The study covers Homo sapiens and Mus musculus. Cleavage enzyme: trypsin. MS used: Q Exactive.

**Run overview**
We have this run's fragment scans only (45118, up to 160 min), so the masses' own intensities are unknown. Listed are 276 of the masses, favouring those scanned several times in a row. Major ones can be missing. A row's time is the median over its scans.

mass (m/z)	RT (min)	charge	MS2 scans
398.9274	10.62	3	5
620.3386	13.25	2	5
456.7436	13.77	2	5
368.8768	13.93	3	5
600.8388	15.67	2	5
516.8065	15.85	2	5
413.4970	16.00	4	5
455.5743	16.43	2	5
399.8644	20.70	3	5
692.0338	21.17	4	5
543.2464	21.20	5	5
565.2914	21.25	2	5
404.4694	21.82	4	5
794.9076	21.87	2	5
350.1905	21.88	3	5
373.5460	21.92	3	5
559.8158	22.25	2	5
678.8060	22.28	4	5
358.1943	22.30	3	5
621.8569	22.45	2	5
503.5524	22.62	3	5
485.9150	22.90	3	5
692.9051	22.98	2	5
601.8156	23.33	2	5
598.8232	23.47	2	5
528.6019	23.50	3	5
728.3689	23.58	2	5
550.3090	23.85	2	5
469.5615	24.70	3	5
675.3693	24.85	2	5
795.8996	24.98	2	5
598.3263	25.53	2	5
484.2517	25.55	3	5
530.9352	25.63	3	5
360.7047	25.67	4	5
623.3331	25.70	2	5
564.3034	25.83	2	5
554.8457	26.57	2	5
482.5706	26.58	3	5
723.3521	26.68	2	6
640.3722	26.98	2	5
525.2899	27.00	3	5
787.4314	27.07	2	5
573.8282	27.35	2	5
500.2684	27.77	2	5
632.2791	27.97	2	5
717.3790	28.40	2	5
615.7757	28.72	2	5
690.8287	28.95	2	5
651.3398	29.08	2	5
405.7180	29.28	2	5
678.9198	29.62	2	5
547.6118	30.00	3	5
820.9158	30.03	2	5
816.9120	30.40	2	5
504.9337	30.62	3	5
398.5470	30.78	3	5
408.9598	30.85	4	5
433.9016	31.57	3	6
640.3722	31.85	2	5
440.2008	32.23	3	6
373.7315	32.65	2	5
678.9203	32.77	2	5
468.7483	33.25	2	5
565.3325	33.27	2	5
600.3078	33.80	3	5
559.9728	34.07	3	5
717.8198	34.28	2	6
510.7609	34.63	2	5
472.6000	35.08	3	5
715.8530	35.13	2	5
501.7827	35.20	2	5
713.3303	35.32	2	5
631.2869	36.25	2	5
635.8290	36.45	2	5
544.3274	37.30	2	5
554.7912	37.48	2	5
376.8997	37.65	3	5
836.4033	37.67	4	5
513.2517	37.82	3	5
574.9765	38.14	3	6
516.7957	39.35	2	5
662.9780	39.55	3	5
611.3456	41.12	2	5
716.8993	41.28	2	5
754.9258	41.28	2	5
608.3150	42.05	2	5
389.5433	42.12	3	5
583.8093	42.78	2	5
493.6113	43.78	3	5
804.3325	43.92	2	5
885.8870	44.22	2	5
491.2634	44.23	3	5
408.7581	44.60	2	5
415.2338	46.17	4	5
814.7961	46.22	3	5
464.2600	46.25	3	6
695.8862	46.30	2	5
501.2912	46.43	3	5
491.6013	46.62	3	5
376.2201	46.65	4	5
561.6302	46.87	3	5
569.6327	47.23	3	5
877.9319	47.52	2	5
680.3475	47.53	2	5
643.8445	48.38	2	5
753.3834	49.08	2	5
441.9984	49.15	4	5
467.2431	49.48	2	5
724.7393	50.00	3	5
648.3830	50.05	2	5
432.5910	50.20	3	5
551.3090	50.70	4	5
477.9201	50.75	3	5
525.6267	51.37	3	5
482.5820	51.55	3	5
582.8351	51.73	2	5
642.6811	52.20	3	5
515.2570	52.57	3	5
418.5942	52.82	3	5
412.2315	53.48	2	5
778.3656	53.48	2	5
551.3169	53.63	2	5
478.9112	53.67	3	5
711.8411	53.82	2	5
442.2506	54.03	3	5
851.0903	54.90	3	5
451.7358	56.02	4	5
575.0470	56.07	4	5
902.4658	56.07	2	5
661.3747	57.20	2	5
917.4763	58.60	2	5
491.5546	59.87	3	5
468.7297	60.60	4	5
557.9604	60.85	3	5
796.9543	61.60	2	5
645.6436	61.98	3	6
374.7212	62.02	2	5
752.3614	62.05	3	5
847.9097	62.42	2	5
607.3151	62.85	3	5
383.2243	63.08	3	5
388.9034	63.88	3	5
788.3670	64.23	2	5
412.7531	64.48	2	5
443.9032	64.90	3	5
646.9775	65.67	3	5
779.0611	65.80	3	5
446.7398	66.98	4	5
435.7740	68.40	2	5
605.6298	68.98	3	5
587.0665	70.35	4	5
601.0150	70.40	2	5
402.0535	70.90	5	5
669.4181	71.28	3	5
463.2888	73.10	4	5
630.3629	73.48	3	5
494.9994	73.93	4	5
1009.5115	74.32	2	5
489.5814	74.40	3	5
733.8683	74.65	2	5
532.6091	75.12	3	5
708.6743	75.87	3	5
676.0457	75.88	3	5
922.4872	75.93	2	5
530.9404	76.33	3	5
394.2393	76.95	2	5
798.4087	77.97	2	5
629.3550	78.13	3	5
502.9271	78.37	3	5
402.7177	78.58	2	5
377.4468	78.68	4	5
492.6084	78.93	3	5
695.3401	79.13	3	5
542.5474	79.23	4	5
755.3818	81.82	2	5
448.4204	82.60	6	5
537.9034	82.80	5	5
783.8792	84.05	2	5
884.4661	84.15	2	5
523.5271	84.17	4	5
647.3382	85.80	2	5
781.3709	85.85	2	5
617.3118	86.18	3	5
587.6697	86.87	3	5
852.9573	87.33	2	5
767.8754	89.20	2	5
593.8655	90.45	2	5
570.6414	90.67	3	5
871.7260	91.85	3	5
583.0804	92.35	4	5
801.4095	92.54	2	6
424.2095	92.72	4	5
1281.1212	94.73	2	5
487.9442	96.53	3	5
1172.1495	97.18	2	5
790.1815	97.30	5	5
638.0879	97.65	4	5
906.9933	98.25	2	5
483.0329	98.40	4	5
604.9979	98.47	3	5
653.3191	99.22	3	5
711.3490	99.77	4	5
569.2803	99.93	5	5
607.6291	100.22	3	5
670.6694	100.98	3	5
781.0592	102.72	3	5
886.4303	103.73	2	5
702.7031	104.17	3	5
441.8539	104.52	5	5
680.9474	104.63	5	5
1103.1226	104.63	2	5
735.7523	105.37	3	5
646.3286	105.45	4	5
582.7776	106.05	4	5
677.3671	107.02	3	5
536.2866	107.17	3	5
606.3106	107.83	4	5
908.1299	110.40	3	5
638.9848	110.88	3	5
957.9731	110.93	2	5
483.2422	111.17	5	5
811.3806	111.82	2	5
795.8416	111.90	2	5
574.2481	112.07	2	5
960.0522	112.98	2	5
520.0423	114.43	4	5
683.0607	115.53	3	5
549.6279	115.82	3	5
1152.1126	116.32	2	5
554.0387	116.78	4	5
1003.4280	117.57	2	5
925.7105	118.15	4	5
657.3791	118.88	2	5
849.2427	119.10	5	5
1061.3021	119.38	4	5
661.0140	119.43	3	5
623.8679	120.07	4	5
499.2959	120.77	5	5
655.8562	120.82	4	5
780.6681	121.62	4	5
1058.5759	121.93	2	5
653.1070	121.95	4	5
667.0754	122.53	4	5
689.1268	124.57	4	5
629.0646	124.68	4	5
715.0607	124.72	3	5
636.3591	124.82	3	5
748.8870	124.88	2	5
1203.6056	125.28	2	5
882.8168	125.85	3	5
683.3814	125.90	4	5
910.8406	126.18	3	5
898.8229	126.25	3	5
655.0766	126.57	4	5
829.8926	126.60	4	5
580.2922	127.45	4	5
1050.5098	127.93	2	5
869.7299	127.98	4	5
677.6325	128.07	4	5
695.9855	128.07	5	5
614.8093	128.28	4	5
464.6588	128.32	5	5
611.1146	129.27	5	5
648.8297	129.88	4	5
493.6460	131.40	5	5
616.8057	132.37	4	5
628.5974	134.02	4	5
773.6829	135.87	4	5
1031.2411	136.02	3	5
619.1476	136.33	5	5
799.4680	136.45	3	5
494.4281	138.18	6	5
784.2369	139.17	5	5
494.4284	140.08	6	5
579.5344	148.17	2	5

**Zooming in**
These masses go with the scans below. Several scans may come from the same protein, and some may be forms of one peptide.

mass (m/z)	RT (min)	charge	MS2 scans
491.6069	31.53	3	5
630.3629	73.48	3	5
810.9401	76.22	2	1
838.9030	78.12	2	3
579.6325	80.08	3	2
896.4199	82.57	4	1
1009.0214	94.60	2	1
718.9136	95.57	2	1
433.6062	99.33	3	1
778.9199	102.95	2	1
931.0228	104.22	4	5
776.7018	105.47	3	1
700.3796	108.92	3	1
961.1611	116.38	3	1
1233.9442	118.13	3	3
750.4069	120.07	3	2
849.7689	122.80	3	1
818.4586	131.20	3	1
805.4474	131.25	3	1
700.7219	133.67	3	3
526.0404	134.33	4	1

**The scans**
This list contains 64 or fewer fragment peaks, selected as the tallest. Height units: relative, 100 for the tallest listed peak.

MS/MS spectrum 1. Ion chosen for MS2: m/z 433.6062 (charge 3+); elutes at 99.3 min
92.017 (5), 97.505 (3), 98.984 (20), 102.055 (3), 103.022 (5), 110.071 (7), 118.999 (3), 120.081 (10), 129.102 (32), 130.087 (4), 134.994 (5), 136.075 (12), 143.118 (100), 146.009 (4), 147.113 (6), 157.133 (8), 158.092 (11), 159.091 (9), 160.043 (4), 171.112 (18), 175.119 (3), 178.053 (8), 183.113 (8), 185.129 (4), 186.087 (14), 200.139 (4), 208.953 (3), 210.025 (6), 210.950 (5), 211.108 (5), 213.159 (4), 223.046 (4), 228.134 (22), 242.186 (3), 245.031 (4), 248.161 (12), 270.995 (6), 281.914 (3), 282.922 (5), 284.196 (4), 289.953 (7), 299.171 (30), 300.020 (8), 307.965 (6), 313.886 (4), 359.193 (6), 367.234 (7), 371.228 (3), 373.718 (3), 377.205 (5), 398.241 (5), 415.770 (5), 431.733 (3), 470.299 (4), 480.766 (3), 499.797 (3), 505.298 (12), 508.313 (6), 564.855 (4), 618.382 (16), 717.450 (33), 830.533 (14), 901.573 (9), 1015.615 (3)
Ions assigned: y1 at 147.113, y2 at 248.161, y3 at 377.205, y4 at 505.298, y5 at 618.382, y6 at 717.450, y7 at 830.533, y7(2+) at 415.770, y8 at 901.573, y9 at 1015.615, y9(2+) at 508.313, y10(2+) at 564.855, b2 at 171.112, b3 at 284.196, b4 at 398.241, y1-H2O at 129.102, y1-NH3 at 130.087, y3-H2O at 359.193, y9-NH3(2+) at 499.797, a2 at 143.118, int AI-CO at 157.133, int NA-CO at 158.092, int AI at 185.129, int NA at 186.087, int LN-CO at 200.139, int IV at 213.159, int LN at 228.134, int IK at 242.186, int LNA at 299.171, int IKE at 371.228, int VIKE at 470.299, E immonium at 102.055
Match: GLLNAIVIKETK 99%
Protein: Ornithine aminotransferase, mitochondrial (OAT, P04181)

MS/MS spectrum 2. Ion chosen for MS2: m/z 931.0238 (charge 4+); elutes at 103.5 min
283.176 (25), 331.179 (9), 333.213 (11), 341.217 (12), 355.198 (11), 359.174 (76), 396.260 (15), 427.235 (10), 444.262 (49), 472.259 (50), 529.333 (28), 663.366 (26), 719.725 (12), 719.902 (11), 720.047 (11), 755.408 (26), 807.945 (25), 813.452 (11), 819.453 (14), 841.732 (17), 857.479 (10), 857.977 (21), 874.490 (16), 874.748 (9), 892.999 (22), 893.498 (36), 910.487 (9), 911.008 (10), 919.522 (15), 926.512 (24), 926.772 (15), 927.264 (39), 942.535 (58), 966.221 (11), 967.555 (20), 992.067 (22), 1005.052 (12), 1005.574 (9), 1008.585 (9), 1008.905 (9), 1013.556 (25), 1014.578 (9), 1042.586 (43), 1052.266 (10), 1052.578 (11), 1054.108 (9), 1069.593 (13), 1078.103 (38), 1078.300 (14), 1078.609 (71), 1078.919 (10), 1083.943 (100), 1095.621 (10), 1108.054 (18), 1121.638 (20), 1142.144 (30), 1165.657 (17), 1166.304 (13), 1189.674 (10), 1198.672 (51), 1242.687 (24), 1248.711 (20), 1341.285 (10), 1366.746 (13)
Ions assigned: none
Match: not identified

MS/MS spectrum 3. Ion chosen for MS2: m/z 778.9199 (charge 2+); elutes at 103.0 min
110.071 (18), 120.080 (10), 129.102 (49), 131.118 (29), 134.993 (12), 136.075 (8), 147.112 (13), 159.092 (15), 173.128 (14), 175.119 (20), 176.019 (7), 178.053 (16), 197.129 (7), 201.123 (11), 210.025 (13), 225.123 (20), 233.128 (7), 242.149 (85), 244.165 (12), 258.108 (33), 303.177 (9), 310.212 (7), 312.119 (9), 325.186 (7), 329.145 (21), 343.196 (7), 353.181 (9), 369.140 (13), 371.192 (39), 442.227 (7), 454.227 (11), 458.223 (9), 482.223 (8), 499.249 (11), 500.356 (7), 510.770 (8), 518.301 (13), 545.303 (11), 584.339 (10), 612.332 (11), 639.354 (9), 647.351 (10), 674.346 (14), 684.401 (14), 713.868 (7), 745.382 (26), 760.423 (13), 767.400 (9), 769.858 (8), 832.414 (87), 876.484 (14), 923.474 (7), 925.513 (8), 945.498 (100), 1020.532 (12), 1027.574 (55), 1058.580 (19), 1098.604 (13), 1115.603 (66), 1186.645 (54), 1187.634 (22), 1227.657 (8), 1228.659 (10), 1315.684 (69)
Ions assigned: y1 at 175.119, y2 at 303.177, y4 at 545.303, y5 at 674.346, y6 at 745.382, y7 at 832.414, y8 at 945.498, y9 at 1058.580, y10 at 1115.603, y11 at 1186.645, y12 at 1315.684, b2 at 242.149, b3 at 371.192, b4 at 442.227, b5 at 499.249, b6 at 612.332, b2-NH3 at 225.123, b3-H2O at 353.181, b5-NH3 at 482.223, a3 at 343.196, a6 at 584.339, int LS-CO at 173.128, int LS at 201.123, int QE at 258.108, int QEA at 329.145
Match: LQEAGILSAEELQR 99%
Protein: Plectin (PLEC, Q15149)

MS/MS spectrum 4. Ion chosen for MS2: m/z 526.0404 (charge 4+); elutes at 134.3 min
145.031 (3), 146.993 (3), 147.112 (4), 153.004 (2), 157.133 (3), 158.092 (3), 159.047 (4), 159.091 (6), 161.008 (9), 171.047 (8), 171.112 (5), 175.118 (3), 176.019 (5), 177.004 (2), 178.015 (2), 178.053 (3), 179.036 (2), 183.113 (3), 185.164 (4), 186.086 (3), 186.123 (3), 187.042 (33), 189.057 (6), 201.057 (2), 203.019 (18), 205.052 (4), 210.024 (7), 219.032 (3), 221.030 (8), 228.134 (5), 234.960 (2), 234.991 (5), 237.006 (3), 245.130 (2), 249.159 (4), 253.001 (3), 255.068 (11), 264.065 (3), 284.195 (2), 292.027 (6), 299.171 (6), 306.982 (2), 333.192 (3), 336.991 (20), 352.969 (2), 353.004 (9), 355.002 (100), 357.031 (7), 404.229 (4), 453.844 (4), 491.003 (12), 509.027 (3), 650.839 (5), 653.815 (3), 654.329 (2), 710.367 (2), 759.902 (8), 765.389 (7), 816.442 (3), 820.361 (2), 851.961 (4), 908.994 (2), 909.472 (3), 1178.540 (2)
Relative to scan 1, this peptide measures about 802.34 Da heavier. Recurring here: that scan's b2, b3 and y1. Moved by the same mass, divided by the ion's charge: scan 1's y9(2+) to 909.472 (y15(2+) here).
Ions assigned: y1 at 147.112, y2 at 333.192, y3 at 404.229, y6 at 820.361, y9 at 1178.540, y11(2+) at 710.367, y12(2+) at 759.902, y13(2+) at 816.442, y14(2+) at 851.961, y15(2+) at 909.472, b2 at 171.112, b3 at 284.195, W immonium at 159.091
Match: GLLN[+0.9840]AIVIKETKDWDAWK 80%; or GLLNAIVIKETKDWDAWK picked at isotope +1 5%
Protein: Ornithine aminotransferase, mitochondrial (OAT, P04181)

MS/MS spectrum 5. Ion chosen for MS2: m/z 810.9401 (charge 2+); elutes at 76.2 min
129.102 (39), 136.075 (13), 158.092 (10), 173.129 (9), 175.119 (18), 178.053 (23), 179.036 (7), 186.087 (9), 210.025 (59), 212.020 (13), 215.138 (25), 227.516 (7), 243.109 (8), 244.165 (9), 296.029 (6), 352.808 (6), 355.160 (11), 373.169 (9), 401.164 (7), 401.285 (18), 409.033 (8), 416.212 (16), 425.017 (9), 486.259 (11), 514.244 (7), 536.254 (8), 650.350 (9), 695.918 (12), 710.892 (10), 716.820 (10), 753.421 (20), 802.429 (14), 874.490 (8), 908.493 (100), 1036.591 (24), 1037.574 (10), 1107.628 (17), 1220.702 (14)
Ions assigned: y1 at 175.119, y3 at 401.285, y8 at 908.493, y9 at 1036.591, y10 at 1107.628, y11 at 1220.702, y13(2+) at 695.918, y14(2+) at 753.421, b4 at 401.164, b5 at 514.244, y1-NH3 at 158.092, a4 at 373.169, parent-NH3(2+) at 802.429
Match: DN[+0.9840]GLLAKPTHGDIIR 98%
Protein: Ornithine aminotransferase, mitochondrial (OAT, P04181)

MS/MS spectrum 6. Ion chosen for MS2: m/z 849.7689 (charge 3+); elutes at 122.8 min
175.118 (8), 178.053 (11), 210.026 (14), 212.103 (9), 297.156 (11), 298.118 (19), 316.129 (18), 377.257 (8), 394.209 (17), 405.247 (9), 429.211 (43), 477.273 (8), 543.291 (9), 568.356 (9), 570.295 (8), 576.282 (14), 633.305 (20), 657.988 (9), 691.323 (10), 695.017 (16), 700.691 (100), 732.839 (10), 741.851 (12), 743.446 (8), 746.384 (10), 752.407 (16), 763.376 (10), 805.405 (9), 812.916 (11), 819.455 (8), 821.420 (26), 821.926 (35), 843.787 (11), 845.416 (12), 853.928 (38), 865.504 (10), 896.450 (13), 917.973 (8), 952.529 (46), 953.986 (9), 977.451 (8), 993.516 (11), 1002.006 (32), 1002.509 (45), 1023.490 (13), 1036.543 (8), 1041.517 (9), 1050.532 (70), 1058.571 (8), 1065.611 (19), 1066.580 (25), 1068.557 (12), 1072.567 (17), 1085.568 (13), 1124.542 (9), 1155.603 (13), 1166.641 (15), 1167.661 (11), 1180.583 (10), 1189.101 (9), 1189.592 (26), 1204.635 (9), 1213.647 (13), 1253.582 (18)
Ions assigned: y6 at 752.407, y7 at 865.504, y8 at 952.529, y9 at 1065.611, y10 at 1166.641, y20(2+) at 1189.101, b7 at 763.376, b9 at 1023.490, b10 at 1124.542, b11 at 1253.582, b12(2+) at 691.323, b13(2+) at 741.851, y20-NH3(2+) at 1180.583, b13-H2O(2+) at 732.839
Match: AVTGYRDPYTEQTISLFQAMKK 90%
Protein: Plectin (PLEC, Q15149)

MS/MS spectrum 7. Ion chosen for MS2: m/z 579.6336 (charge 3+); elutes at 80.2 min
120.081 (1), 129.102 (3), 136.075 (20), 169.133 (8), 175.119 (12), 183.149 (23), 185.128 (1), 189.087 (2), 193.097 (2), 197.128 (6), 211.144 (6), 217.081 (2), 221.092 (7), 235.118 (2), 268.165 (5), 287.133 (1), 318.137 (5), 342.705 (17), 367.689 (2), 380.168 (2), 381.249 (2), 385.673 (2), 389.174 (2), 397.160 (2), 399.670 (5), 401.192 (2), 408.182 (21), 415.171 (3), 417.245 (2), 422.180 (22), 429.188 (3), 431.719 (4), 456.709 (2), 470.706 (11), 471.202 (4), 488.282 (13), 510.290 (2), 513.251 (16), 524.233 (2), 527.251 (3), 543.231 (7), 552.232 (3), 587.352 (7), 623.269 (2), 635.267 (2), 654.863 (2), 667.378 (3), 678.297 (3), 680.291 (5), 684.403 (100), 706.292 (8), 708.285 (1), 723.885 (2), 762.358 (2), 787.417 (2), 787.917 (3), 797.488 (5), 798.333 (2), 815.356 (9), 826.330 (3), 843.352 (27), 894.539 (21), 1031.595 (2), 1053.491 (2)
Ions assigned: y1 at 175.119, y3 at 417.245, y4 at 488.282, y5 at 587.352, y6 at 684.403, y6(2+) at 342.705, y7 at 797.488, y8 at 894.539, y9 at 1031.595, y14(2+) at 787.417, b2 at 221.092, b4 at 429.188, b5 at 543.231, b6 at 706.292, b7 at 843.352, b7(2+) at 422.180, b8(2+) at 470.706, b9 at 1053.491, b9(2+) at 527.251, y2-NH3 at 287.133, y6-NH3 at 667.378, b7-NH3 at 826.330, a2 at 193.097, a4 at 401.192, a6 at 678.297, a7 at 815.356, int PV-CO at 169.133, int PL-CO at 183.149, int AL at 185.128, int PV at 197.128, int PL at 211.144, int HP at 235.118, int PVA at 268.165, int GAHN at 380.168, int LPVA at 381.249, int HNY at 415.171, int PVALE at 510.290, int HNYH at 552.232, Y immonium at 136.075, y14(2+)+i at 787.917
Match: YGAHNYHPLPVALER 99%
Protein: Ornithine aminotransferase, mitochondrial (OAT, P04181)

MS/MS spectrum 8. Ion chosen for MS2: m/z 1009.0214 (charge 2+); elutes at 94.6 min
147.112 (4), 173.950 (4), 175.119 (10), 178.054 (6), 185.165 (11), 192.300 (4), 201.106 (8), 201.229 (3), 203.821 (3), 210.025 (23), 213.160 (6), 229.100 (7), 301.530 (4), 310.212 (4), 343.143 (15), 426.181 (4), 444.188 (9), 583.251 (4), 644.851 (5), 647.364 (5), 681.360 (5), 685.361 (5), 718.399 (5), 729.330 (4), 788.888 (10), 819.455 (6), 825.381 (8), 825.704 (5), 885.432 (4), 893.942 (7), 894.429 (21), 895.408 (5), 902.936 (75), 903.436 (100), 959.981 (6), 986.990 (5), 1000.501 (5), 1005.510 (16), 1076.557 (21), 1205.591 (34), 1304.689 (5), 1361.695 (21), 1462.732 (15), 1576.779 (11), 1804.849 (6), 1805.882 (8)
Ions assigned: y1 at 175.119, y5 at 647.364, y6 at 718.399, y7 at 819.455, y9 at 1005.510, y10 at 1076.557, y11 at 1205.591, y13 at 1361.695, y14 at 1462.732, y15 at 1576.779, y15(2+) at 788.888, y17 at 1804.849, y17(2+) at 902.936, b2 at 213.160, b3 at 310.212, y17-H2O(2+) at 893.942, y17-NH3(2+) at 894.429, a2 at 185.165, parent-NH3(2+) at 1000.501, int PM-CO at 201.106, int PM at 229.100, int PMN at 343.143, int PMNT at 444.188, y17(2+)+i at 903.436
Match: VLPMNTGVEAGETAC[+57.0215]KLAR 90%
Protein: Ornithine aminotransferase, mitochondrial (OAT, P04181)

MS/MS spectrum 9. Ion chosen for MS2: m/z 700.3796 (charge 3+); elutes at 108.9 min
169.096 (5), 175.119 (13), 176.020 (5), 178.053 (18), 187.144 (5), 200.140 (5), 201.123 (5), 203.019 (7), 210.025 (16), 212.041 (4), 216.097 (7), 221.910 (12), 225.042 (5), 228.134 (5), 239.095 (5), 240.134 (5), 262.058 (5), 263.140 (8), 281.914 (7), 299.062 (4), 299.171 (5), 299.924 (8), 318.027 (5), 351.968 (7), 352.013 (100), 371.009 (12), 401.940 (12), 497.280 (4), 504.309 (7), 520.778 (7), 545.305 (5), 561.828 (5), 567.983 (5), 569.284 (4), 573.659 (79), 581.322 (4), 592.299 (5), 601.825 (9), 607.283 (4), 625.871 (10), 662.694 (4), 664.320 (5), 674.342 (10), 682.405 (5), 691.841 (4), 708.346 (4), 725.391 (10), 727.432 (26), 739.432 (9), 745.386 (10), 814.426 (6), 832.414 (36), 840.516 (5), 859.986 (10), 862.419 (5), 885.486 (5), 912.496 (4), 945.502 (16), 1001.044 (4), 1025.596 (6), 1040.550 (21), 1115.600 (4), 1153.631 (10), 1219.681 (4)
Ions assigned: y1 at 175.119, y4 at 545.305, y5 at 674.342, y6 at 745.386, y7 at 832.414, y8 at 945.502, y10 at 1115.600, b8 at 912.496, b10 at 1040.550, b10(2+) at 520.778, b11 at 1153.631, b2-H2O at 169.096, b3-H2O at 240.134, b5-NH3(2+) at 263.140
Match: VSAQRLQEAGILSAEELQR picked at isotope +1 99%
Protein: Plectin (PLEC, Q15149)

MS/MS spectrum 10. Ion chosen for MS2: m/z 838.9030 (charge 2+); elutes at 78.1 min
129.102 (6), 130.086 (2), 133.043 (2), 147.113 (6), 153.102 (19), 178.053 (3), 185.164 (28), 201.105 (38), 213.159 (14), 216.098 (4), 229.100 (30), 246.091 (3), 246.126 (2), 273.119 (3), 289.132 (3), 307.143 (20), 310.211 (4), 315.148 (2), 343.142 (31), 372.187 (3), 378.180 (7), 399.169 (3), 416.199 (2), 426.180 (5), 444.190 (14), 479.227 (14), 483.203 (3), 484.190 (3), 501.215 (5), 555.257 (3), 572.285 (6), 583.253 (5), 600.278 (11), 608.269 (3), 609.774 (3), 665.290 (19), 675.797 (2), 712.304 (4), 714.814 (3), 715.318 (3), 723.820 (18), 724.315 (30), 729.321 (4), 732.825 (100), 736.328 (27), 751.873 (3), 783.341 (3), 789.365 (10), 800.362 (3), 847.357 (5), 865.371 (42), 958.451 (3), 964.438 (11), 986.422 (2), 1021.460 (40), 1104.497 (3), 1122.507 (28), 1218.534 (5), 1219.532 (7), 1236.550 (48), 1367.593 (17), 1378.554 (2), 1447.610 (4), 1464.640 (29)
Relative to scan 8, this peptide measures about 340.24 Da lighter. The peaks in common include scan 8's b2 and b3. Shifted by that mass: that scan's y7 to 479.227 (y4 here), y10 to 736.328 (y7 here), y11 to 865.371 (y8 here), y13 to 1021.460 (y10 here), y14 to 1122.507 (y11 here).
Ions assigned: y1 at 147.113, y2 at 307.143, y3 at 378.180, y4 at 479.227, y5 at 608.269, y6 at 665.290, y7 at 736.328, y8 at 865.371, y9 at 964.438, y10 at 1021.460, y11 at 1122.507, y12 at 1236.550, y13 at 1367.593, y14 at 1464.640, y14(2+) at 732.825, y15(2+) at 789.365, b2 at 213.159, b3 at 310.211, y1-H2O at 129.102, y1-NH3 at 130.086, y2-H2O at 289.132, y8-H2O at 847.357, y11-H2O at 1104.497, y12-H2O at 1218.534, y12-NH3 at 1219.532, y12-H2O(2+) at 609.774, y14-NH3 at 1447.610, y14-H2O(2+) at 723.820, y14-NH3(2+) at 724.315, a2 at 185.164, int PM-CO at 201.105, int NT at 216.098, int PM at 229.100, int MN at 246.091, int NTG at 273.119, int PMN at 343.142, int NTGV at 372.187, int PMNT at 444.190, int PMNTG at 501.215, int PMNTGV at 600.278, C(cam) immonium at 133.043
Match: VLPMNTGVEAGETAC[+57.0215]K 99%
Protein: Ornithine aminotransferase, mitochondrial (OAT, P04181)

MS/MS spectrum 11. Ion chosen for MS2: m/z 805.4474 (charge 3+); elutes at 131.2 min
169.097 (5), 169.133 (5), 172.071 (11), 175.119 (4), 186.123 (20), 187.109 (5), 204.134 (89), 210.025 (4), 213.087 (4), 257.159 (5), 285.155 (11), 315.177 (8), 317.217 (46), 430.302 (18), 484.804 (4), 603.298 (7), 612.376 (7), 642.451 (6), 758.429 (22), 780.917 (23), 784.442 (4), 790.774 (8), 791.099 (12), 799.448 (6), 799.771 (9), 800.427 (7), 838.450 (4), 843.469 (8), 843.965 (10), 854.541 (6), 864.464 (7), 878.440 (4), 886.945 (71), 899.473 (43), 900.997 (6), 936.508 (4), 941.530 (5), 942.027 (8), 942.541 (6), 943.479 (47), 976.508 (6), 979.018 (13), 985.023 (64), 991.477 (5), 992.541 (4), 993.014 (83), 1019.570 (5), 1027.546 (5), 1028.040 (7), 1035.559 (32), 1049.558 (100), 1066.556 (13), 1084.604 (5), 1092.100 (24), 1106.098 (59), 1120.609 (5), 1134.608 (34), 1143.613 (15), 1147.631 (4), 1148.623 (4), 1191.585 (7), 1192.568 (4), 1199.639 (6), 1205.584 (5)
Ions assigned: y2 at 204.134, y3 at 317.217, y4 at 430.302, y6 at 642.451, y8 at 854.541, y11(2+) at 612.376, y13(2+) at 758.429, y16(2+) at 900.997, b3 at 315.177, b7 at 784.442, b8 at 899.473, b10 at 1191.585, b15(2+) at 886.945, b16(2+) at 943.479, b17(2+) at 993.014, b18(2+) at 1049.558, b19(2+) at 1106.098, b20(2+) at 1134.608, y2-H2O at 186.123, y2-NH3 at 187.109, y20-NH3(2+) at 1148.623, parent-NH3(3+) at 799.771, int PD at 213.087
Match: TGRWLAVDYENVRPDIVLLGK 99%
Protein: Ornithine aminotransferase, mitochondrial (OAT, P04181)

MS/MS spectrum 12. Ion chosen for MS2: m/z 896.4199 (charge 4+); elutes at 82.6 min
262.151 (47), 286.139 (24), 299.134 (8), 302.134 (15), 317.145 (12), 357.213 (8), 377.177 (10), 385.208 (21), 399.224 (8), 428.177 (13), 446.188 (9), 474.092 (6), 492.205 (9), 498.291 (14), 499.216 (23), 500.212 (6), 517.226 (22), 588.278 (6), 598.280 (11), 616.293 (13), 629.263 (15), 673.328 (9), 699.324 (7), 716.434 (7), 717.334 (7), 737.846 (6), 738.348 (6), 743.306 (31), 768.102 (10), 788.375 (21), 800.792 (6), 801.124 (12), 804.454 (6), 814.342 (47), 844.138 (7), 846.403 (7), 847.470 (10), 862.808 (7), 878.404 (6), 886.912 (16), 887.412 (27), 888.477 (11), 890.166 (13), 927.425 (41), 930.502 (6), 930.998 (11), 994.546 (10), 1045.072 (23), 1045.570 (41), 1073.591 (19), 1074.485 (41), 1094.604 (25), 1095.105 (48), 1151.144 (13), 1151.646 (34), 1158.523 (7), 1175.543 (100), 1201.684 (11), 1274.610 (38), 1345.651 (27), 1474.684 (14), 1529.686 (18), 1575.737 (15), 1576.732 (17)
Ions assigned: none
Match: not identified

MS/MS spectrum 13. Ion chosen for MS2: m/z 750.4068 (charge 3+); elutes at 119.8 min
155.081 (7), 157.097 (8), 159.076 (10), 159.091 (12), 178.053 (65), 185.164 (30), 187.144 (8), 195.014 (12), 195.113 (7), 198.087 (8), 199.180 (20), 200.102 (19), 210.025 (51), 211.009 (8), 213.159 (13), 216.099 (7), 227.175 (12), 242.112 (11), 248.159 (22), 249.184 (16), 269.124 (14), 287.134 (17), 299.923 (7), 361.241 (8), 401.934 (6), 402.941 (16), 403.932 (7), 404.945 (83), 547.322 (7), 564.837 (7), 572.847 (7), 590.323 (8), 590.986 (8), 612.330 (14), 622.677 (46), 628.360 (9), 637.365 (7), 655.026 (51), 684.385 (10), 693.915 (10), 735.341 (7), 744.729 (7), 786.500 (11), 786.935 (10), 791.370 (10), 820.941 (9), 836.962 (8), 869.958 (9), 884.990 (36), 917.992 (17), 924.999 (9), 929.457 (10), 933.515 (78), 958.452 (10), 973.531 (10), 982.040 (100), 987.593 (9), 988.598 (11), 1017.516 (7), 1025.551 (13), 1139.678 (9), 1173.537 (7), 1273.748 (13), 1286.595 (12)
Ions assigned: y6 at 786.500, y9(2+) at 564.837, y13(2+) at 786.935, y15(2+) at 884.990, y16(2+) at 933.515, y17(2+) at 982.040, y18(2+) at 1025.551, b3 at 200.102, b4 at 287.134, y16-NH3(2+) at 924.999, y17-NH3(2+) at 973.531, b4-H2O at 269.124, parent-NH3(3+) at 744.729, int GAS-H2O at 198.087, int GAS at 216.099, W immonium at 159.091
Match: AGASPPPVSELDRADAWLLRK 90%
Protein: Transmembrane protein 160 (TMEM160, Q9NX00)

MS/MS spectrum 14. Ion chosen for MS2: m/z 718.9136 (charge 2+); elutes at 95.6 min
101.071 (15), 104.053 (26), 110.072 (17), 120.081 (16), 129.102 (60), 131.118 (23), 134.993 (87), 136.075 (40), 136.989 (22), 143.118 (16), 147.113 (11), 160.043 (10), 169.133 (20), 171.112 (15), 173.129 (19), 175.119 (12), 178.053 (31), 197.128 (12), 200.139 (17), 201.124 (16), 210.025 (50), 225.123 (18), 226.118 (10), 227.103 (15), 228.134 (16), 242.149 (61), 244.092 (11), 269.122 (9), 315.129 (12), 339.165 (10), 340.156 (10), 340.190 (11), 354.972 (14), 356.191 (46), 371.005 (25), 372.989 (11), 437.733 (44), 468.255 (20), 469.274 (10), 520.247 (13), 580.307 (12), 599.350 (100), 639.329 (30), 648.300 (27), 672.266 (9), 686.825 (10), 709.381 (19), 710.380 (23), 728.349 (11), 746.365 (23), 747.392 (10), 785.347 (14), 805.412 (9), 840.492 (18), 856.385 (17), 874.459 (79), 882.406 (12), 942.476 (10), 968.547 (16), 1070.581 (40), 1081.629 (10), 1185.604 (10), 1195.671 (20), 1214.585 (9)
Ions assigned: y6 at 599.350, y8 at 840.492, y9 at 968.547, y10 at 1081.629, y11 at 1195.671, b2 at 242.149, b3 at 356.191, b4 at 469.274, y7-NH3 at 710.380, b2-NH3 at 225.123, b3-NH3 at 339.165, b5-NH3 at 580.307, int PGN at 269.122, int PGNAK at 468.255, Q immonium at 101.071
Match: LQNLQLQPGNAKL 90%
Protein: Sterol carrier protein 2 (SCP2, P22307)
Another precursor seems to contribute: MGGEAPELALDPVPQDASTKK (3+, m/z 718.70): y1 at 147.113, b7 at 672.266, b8 at 785.347, b9 at 856.385, y8 at 874.459, y10 at 1070.581, y11 at 1185.604

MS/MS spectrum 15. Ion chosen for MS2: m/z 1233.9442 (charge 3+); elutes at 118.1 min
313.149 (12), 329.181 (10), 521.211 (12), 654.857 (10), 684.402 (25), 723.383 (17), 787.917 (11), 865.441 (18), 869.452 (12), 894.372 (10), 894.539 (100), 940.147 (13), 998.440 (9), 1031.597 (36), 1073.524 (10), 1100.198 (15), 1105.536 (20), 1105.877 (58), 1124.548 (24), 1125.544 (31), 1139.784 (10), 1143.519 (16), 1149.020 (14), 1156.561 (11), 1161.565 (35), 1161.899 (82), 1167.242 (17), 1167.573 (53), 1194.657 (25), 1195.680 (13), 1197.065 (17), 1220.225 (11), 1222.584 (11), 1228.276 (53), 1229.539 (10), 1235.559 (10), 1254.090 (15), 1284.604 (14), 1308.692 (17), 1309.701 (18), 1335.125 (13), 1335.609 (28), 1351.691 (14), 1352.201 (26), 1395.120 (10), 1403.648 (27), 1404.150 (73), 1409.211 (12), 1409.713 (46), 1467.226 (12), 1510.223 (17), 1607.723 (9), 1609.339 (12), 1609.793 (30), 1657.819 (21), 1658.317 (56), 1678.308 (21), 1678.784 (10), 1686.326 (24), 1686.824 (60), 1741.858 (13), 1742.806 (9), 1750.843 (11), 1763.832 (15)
Relative to scan 7, the neutral mass is about 1962.93 Da heavier. Shared peaks include that scan's y6, y8 and y9. Shifted by that mass, divided by the ion's charge: that scan's b7(2+) to 1403.648 (b24(2+) here).
Ions assigned: y6 at 684.402, y8 at 894.539, y9 at 1031.597, y10 at 1194.657, y11 at 1308.692, y11(2+) at 654.857, y12(2+) at 723.383, y22(2+) at 1351.691, y23(2+) at 1409.211, y25(2+) at 1510.223, y28(2+) at 1657.819, y29(2+) at 1686.326, y29(3+) at 1124.548, y30(3+) at 1167.242, b3 at 329.181, b10 at 998.440, b23(2+) at 1335.125, b24(2+) at 1403.648, y30-NH3(2+) at 1741.858, b24-NH3(2+) at 1395.120, parent-NH3(3+) at 1228.276, y30(3+)+i at 1167.573, y11+i at 1309.701, y22(2+)+i at 1352.201, b24(2+)+i at 1404.150, y28(2+)+i at 1658.317, y29(2+)+i at 1686.824
Match: TVQGPPTSDDIFEREYKYGAHNYHPLPVALER 90%
Protein: Ornithine aminotransferase, mitochondrial (OAT, P04181)

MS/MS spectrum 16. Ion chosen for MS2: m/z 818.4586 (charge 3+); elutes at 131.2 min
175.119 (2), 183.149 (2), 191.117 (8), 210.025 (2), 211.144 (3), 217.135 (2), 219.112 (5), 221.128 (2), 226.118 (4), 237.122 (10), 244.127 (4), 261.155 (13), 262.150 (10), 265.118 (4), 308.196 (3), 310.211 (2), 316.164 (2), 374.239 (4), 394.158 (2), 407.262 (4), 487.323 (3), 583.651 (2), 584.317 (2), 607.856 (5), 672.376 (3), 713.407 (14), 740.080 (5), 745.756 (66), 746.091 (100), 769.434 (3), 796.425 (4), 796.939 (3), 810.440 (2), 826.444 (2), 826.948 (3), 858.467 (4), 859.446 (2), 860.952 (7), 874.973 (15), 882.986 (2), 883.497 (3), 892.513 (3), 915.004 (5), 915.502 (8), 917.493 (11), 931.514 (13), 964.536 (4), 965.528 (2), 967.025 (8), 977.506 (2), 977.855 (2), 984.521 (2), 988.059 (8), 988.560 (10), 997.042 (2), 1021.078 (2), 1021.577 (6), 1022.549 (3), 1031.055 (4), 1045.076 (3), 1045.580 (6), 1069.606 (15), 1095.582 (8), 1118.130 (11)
Ions assigned: y2 at 261.155, y3 at 374.239, y4 at 487.323, y10(2+) at 607.856, y11(2+) at 672.376, y14(2+) at 858.467, y15(2+) at 915.004, y16(2+) at 964.536, y17(2+) at 1021.078, y18(2+) at 1069.606, y18(3+) at 713.407, y19(2+) at 1118.130, y19(3+) at 745.756, y20(3+) at 769.434, b2 at 219.112, b3 at 316.164, y2-NH3 at 244.127, b14-H2O(2+) at 810.440, a2 at 191.117, y19(3+)+i at 746.091, y15(2+)+i at 915.502
Match: FAPPLVIKEDELRESIEIINK 99%
Protein: Ornithine aminotransferase, mitochondrial (OAT, P04181)

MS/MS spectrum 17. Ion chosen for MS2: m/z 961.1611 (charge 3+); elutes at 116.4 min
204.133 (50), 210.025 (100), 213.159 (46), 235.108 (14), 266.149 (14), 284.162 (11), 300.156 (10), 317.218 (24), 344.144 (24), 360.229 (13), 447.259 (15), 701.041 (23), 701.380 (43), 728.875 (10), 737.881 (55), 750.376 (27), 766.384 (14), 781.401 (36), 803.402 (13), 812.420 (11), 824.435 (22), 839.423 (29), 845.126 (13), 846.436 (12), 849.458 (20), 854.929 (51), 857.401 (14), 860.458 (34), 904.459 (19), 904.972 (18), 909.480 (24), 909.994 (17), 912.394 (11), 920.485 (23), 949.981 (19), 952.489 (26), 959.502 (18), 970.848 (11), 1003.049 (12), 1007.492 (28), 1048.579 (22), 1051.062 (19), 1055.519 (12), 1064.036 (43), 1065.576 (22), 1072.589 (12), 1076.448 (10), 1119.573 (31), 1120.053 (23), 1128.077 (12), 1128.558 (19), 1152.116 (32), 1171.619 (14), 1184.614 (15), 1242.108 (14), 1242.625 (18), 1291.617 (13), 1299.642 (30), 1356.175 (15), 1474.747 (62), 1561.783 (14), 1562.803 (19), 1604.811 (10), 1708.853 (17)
Ions assigned: y8 at 959.502, y12(2+) at 701.380, y17(2+) at 949.981, y18(2+) at 1007.492, y19(2+) at 1064.036, y20(2+) at 1128.077, y21(2+) at 1184.614, y22(2+) at 1242.108, y23(2+) at 1299.642, y24(2+) at 1356.175, b12 at 1242.625, b17(2+) at 904.459, y19-NH3(2+) at 1055.519, y20-NH3(2+) at 1119.573, int LDD at 344.144
Match: GILDDLQLDSTAHTAKQDTVELQNQK 90%
Protein: Centrosome-associated protein 350 (CEP350, Q5VT06)
Another precursor seems to contribute: IVFSPEEAKAVSSQMIGK (2+, m/z 961.01): y2 at 204.133, b2 at 213.159, y3 at 317.218, b3 at 360.229, b4 at 447.259, y7 at 750.376, y9 at 920.485, y10 at 1048.579, y14 at 1474.747, y15 at 1561.783, y16 at 1708.853

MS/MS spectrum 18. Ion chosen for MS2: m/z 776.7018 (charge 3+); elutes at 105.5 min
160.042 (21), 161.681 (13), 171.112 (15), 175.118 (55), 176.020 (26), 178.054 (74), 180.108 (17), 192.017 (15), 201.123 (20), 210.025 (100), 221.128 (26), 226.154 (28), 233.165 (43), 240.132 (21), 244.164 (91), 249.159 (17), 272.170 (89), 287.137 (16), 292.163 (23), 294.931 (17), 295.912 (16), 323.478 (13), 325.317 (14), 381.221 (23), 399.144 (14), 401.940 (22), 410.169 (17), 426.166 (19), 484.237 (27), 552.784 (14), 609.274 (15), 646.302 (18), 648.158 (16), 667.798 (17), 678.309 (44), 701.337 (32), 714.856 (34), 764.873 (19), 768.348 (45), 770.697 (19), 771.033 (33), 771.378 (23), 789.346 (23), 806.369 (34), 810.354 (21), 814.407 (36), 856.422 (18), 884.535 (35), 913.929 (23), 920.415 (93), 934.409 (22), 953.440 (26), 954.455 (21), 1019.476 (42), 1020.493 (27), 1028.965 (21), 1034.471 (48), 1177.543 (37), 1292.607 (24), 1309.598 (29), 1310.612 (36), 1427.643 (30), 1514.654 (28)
Ions assigned: y2 at 244.164, y3 at 381.221, y6 at 678.309, y7 at 806.369, y8 at 920.415, y9 at 1019.476, y11 at 1177.543, y13 at 1427.643, y14 at 1514.654, b2 at 292.163, b6 at 814.407, b11 at 1309.598, y2-H2O at 226.154, y7-NH3 at 789.346, b11-H2O(2+) at 646.302, b16-H2O(2+) at 913.929, parent-H2O(3+) at 770.697, int FDF at 410.169, parent-H2O(3+)+i at 771.033, b11+i at 1310.612
Match: KYFDFLSSYSAVNQGHCHPK 99%
Protein: Ornithine aminotransferase, mitochondrial (OAT, P04181)

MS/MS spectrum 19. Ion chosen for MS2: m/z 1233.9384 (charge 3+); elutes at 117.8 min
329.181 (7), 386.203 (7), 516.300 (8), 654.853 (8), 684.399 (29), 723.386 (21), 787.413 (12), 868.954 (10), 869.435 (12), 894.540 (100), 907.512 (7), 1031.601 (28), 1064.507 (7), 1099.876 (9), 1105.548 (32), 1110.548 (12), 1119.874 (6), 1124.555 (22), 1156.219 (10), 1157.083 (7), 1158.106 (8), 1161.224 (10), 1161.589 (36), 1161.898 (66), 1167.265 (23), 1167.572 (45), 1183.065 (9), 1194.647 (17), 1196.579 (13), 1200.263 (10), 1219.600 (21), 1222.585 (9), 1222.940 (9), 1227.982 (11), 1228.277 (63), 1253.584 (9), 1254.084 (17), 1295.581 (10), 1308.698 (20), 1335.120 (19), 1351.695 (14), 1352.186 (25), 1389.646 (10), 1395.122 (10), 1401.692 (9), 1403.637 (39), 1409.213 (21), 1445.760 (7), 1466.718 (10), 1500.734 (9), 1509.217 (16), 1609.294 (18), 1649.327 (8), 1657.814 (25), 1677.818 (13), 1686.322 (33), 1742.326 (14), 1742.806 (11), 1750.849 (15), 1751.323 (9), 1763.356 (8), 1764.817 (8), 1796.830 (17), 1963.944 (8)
The same precursor as scan 15 and at about the same time. Shared peaks include scan 15's y11, y11(2+), y12(2+), y22(2+), y23(2+), y28(2+), y29(2+) and y29(3+).
Ions assigned: y6 at 684.399, y8 at 894.540, y9 at 1031.601, y9(2+) at 516.300, y10 at 1194.647, y11 at 1308.698, y11(2+) at 654.853, y12 at 1445.760, y12(2+) at 723.386, y14(2+) at 787.413, y15(2+) at 868.954, y19(2+) at 1157.083, y22(2+) at 1351.695, y23(2+) at 1409.213, y24(2+) at 1466.718, y27(2+) at 1609.294, y28(2+) at 1657.814, y29(2+) at 1686.322, y29(3+) at 1124.555, y31(3+) at 1200.263, b3 at 329.181, b4 at 386.203, b17 at 1963.944, b21(2+) at 1196.579, b22(2+) at 1253.584, b23(2+) at 1335.120, b24(2+) at 1403.637, b31(2+) at 1763.356, y28-NH3(2+) at 1649.327, y29-NH3(2+) at 1677.818, b24-NH3(2+) at 1395.122, parent-NH3(3+) at 1228.277, b22(2+)+i at 1254.084, y22(2+)+i at 1352.186
Match: TVQGPPTSDDIFEREYKYGAHNYHPLPVALER 90%
Protein: Ornithine aminotransferase, mitochondrial (OAT, P04181)

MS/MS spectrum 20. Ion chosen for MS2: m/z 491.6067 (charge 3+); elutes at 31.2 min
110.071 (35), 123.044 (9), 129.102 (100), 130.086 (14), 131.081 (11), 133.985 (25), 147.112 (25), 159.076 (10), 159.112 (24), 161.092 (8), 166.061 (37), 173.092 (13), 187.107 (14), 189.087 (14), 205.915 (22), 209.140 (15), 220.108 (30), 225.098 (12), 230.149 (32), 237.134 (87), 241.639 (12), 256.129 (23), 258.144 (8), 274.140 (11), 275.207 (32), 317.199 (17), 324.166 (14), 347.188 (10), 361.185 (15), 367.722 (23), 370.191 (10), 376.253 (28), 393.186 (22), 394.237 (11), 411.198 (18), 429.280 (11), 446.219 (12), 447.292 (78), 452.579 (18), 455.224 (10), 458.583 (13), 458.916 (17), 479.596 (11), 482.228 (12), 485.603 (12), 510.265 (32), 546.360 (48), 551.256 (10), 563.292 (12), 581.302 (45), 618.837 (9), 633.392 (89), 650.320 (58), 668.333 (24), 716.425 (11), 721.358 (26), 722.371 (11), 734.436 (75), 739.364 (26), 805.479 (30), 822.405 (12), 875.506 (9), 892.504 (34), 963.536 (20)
Ions assigned: y1 at 147.112, y2 at 275.207, y3 at 376.253, y4 at 447.292, y5 at 546.360, y6 at 633.392, y6(2+) at 317.199, y7 at 734.436, y7(2+) at 367.722, y8 at 805.479, y9 at 892.504, y10 at 963.536, y13(2+) at 618.837, y14(3+) at 458.583, b2 at 237.134, b3 at 324.166, b4 at 411.198, b5 at 510.265, b6 at 581.302, b7 at 668.333, b8 at 739.364, b8(2+) at 370.191, y1-H2O at 129.102, y1-NH3 at 130.086, y4-H2O at 429.280, y7-H2O at 716.425, y8-H2O(2+) at 394.237, b4-H2O at 393.186, b6-H2O at 563.292, b7-H2O at 650.320, b8-H2O at 721.358, b8-H2O(2+) at 361.185, b9-H2O at 822.405, b10-H2O(2+) at 455.224, a2 at 209.140, parent-H2O(3+) at 485.603, int AS-CO at 131.081, int AS at 159.076, int SV-CO at 159.112, int TS-CO at 161.092, int AT at 173.092, int SV at 187.107, int TS at 189.087, int HS at 225.098, int TK at 230.149, int SSV-H2O at 256.129, int SVA at 258.144, int SSV at 274.140, H immonium at 110.071, y14(3+)+i at 458.916
Match: VHSSVASATSVATKK 99%
Protein: Ornithine aminotransferase, mitochondrial (OAT, P04181)

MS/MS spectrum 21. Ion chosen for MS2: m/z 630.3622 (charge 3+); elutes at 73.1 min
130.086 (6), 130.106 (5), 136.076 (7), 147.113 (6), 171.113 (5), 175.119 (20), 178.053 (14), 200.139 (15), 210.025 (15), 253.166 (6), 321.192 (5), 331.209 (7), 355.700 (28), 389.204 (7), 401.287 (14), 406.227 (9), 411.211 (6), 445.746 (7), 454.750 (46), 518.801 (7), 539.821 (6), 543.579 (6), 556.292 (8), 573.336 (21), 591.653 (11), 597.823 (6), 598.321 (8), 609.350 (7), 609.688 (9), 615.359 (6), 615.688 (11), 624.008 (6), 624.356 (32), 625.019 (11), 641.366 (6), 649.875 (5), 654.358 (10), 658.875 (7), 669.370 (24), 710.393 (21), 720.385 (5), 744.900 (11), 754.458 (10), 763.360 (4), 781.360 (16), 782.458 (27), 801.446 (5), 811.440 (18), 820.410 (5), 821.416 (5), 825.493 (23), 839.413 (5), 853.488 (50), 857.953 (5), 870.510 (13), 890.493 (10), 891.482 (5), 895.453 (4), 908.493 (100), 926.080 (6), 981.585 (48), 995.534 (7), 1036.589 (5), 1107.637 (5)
Relative to scan 5, this peptide measures about 268.20 Da heavier. Shared peaks include scan 5's y1, y3, y8, y9 and y10. Shifted by that mass: scan 5's b4 to 669.370 (b6 here), b5 to 782.458 (b7 here).
Ions assigned: y1 at 175.119, y3 at 401.287, y5 at 573.336, y6 at 710.393, y6(2+) at 355.700, y7 at 811.440, y7(2+) at 406.227, y8 at 908.493, y8(2+) at 454.750, y9 at 1036.589, y9(2+) at 518.801, y10 at 1107.637, b6 at 669.370, b7 at 782.458, b8 at 853.488, b9 at 981.585, b10(2+) at 539.821, b12(2+) at 658.875, b14(2+) at 744.900, b15(2+) at 801.446, y8-H2O at 890.493, y8-H2O(2+) at 445.746, b2-NH3 at 253.166, b12-H2O(2+) at 649.875, a7 at 754.458, a8 at 825.493, parent-H2O(3+) at 624.356, int GL at 171.113, int AK at 200.139
Match: LRDNGLLAKPTHGDIIR 99%
Protein: Ornithine aminotransferase, mitochondrial (OAT, P04181)

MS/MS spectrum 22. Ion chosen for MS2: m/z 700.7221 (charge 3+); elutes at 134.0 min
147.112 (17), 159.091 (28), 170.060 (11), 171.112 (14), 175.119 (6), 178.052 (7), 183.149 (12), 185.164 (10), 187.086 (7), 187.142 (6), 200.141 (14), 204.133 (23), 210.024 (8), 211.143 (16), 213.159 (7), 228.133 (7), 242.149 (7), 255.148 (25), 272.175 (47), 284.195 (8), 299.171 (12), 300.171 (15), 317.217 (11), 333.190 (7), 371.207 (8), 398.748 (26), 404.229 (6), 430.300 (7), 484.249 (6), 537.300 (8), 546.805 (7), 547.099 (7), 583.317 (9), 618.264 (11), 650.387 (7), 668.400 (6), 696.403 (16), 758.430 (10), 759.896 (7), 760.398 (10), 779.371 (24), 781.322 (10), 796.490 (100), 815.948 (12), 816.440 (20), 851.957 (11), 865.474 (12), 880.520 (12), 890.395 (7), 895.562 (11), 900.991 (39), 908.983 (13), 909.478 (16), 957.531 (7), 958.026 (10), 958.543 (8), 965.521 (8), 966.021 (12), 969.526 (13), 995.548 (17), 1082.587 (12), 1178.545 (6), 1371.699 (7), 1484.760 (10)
Against scan 1, the neutral mass is about 801.35 Da heavier. Shared peaks include that scan's b2, b3 and y1. Shifted by that mass, divided by the ion's charge: that scan's y3 to 1178.545 (y9 here), y7(2+) to 816.440 (y13(2+) here), y9(2+) to 908.983 (y15(2+) here), y10(2+) to 965.521 (y16(2+) here).
Ions assigned: y1 at 147.112, y2 at 333.190, y3 at 404.229, y9 at 1178.545, y12(2+) at 759.896, y13(2+) at 816.440, y14(2+) at 851.957, y15(2+) at 908.983, y16(2+) at 965.521, b2 at 171.112, b3 at 284.195, W immonium at 159.091, y12(2+)+i at 760.398, y15(2+)+i at 909.478, y16(2+)+i at 966.021
Match: GLLNAIVIKETKDWDAWK 99%
Protein: Ornithine aminotransferase, mitochondrial (OAT, P04181)

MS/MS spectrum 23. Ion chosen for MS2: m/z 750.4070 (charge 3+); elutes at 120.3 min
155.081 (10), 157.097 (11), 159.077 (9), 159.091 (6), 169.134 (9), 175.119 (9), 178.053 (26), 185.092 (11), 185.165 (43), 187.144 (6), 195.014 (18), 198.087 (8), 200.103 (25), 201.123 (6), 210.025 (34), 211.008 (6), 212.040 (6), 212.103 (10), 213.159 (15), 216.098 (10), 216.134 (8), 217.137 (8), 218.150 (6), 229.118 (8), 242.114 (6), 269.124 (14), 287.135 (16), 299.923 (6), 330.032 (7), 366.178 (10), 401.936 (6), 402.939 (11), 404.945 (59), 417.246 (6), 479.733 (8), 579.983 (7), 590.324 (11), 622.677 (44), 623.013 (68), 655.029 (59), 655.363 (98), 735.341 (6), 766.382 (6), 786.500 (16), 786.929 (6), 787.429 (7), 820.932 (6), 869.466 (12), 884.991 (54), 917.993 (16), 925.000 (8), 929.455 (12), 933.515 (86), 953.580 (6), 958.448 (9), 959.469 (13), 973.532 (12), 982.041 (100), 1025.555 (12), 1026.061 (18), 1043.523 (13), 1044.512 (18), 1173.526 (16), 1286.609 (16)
The same precursor as scan 13. Recurring here: that scan's b3, b4, y6, y13(2+), y15(2+), y16(2+), y17(2+) and y18(2+).
Ions assigned: y6 at 786.500, y13(2+) at 786.929, y15(2+) at 884.991, y16(2+) at 933.515, y17(2+) at 982.041, y18(2+) at 1025.555, b3 at 200.103, b4 at 287.135, y16-NH3(2+) at 925.000, y17-NH3(2+) at 973.532, b4-H2O at 269.124, b5-H2O at 366.178, int GAS-H2O at 198.087, int GAS at 216.098, W immonium at 159.091, y13(2+)+i at 787.429, y18(2+)+i at 1026.061
Match: AGASPPPVSELDRADAWLLRK 90%
Protein: Transmembrane protein 160 (TMEM160, Q9NX00)

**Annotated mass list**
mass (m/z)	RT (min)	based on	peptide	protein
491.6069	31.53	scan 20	VHSSVASATSVATKK	OAT
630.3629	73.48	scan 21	LRDNGLLAKPTHGDIIR	OAT
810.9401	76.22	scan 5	DN[+0.9840]GLLAKPTHGDIIR	OAT
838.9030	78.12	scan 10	VLPMNTGVEAGETAC[+57.0215]K	OAT
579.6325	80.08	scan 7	YGAHNYHPLPVALER	OAT
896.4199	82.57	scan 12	no label	-
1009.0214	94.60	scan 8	VLPMNTGVEAGETAC[+57.0215]KLAR	OAT
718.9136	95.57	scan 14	LQNLQLQPGNAKL	SCP2
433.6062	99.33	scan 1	GLLNAIVIKETK	OAT
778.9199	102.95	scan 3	LQEAGILSAEELQR	PLEC
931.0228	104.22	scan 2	no label	-
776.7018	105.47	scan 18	KYFDFLSSYSAVNQGHCHPK	OAT
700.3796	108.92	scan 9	VSAQRLQEAGILSAEELQR picked at isotope +1	PLEC
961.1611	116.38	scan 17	GILDDLQLDSTAHTAKQDTVELQNQK	CEP350
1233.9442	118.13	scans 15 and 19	TVQGPPTSDDIFEREYKYGAHNYHPLPVALER	OAT
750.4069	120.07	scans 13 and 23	AGASPPPVSELDRADAWLLRK	TMEM160
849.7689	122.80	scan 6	AVTGYRDPYTEQTISLFQAMKK	PLEC
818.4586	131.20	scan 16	FAPPLVIKEDELRESIEIINK	OAT
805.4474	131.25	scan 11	TGRWLAVDYENVRPDIVLLGK	OAT
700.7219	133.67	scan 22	GLLNAIVIKETKDWDAWK	OAT
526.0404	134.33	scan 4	GLLN[+0.9840]AIVIKETKDWDAWK (uncertain)	OAT

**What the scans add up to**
- Scans 1, 4, 5, 7, 8, 10, 11, 15, 16, 18, 19, 20, 21 and 22: 12 peptides of Ornithine aminotransferase, mitochondrial (OAT, P04181). These scans cover residues 18-64, 77-96, 136-154, 272-292, 375-392 and 397-434 of its 439 residues.
- Scans 3, 6 and 9: 3 peptides of Plectin (PLEC, Q15149). These scans cover residues 2790-2808 and 3904-3925 of its 4684 residues.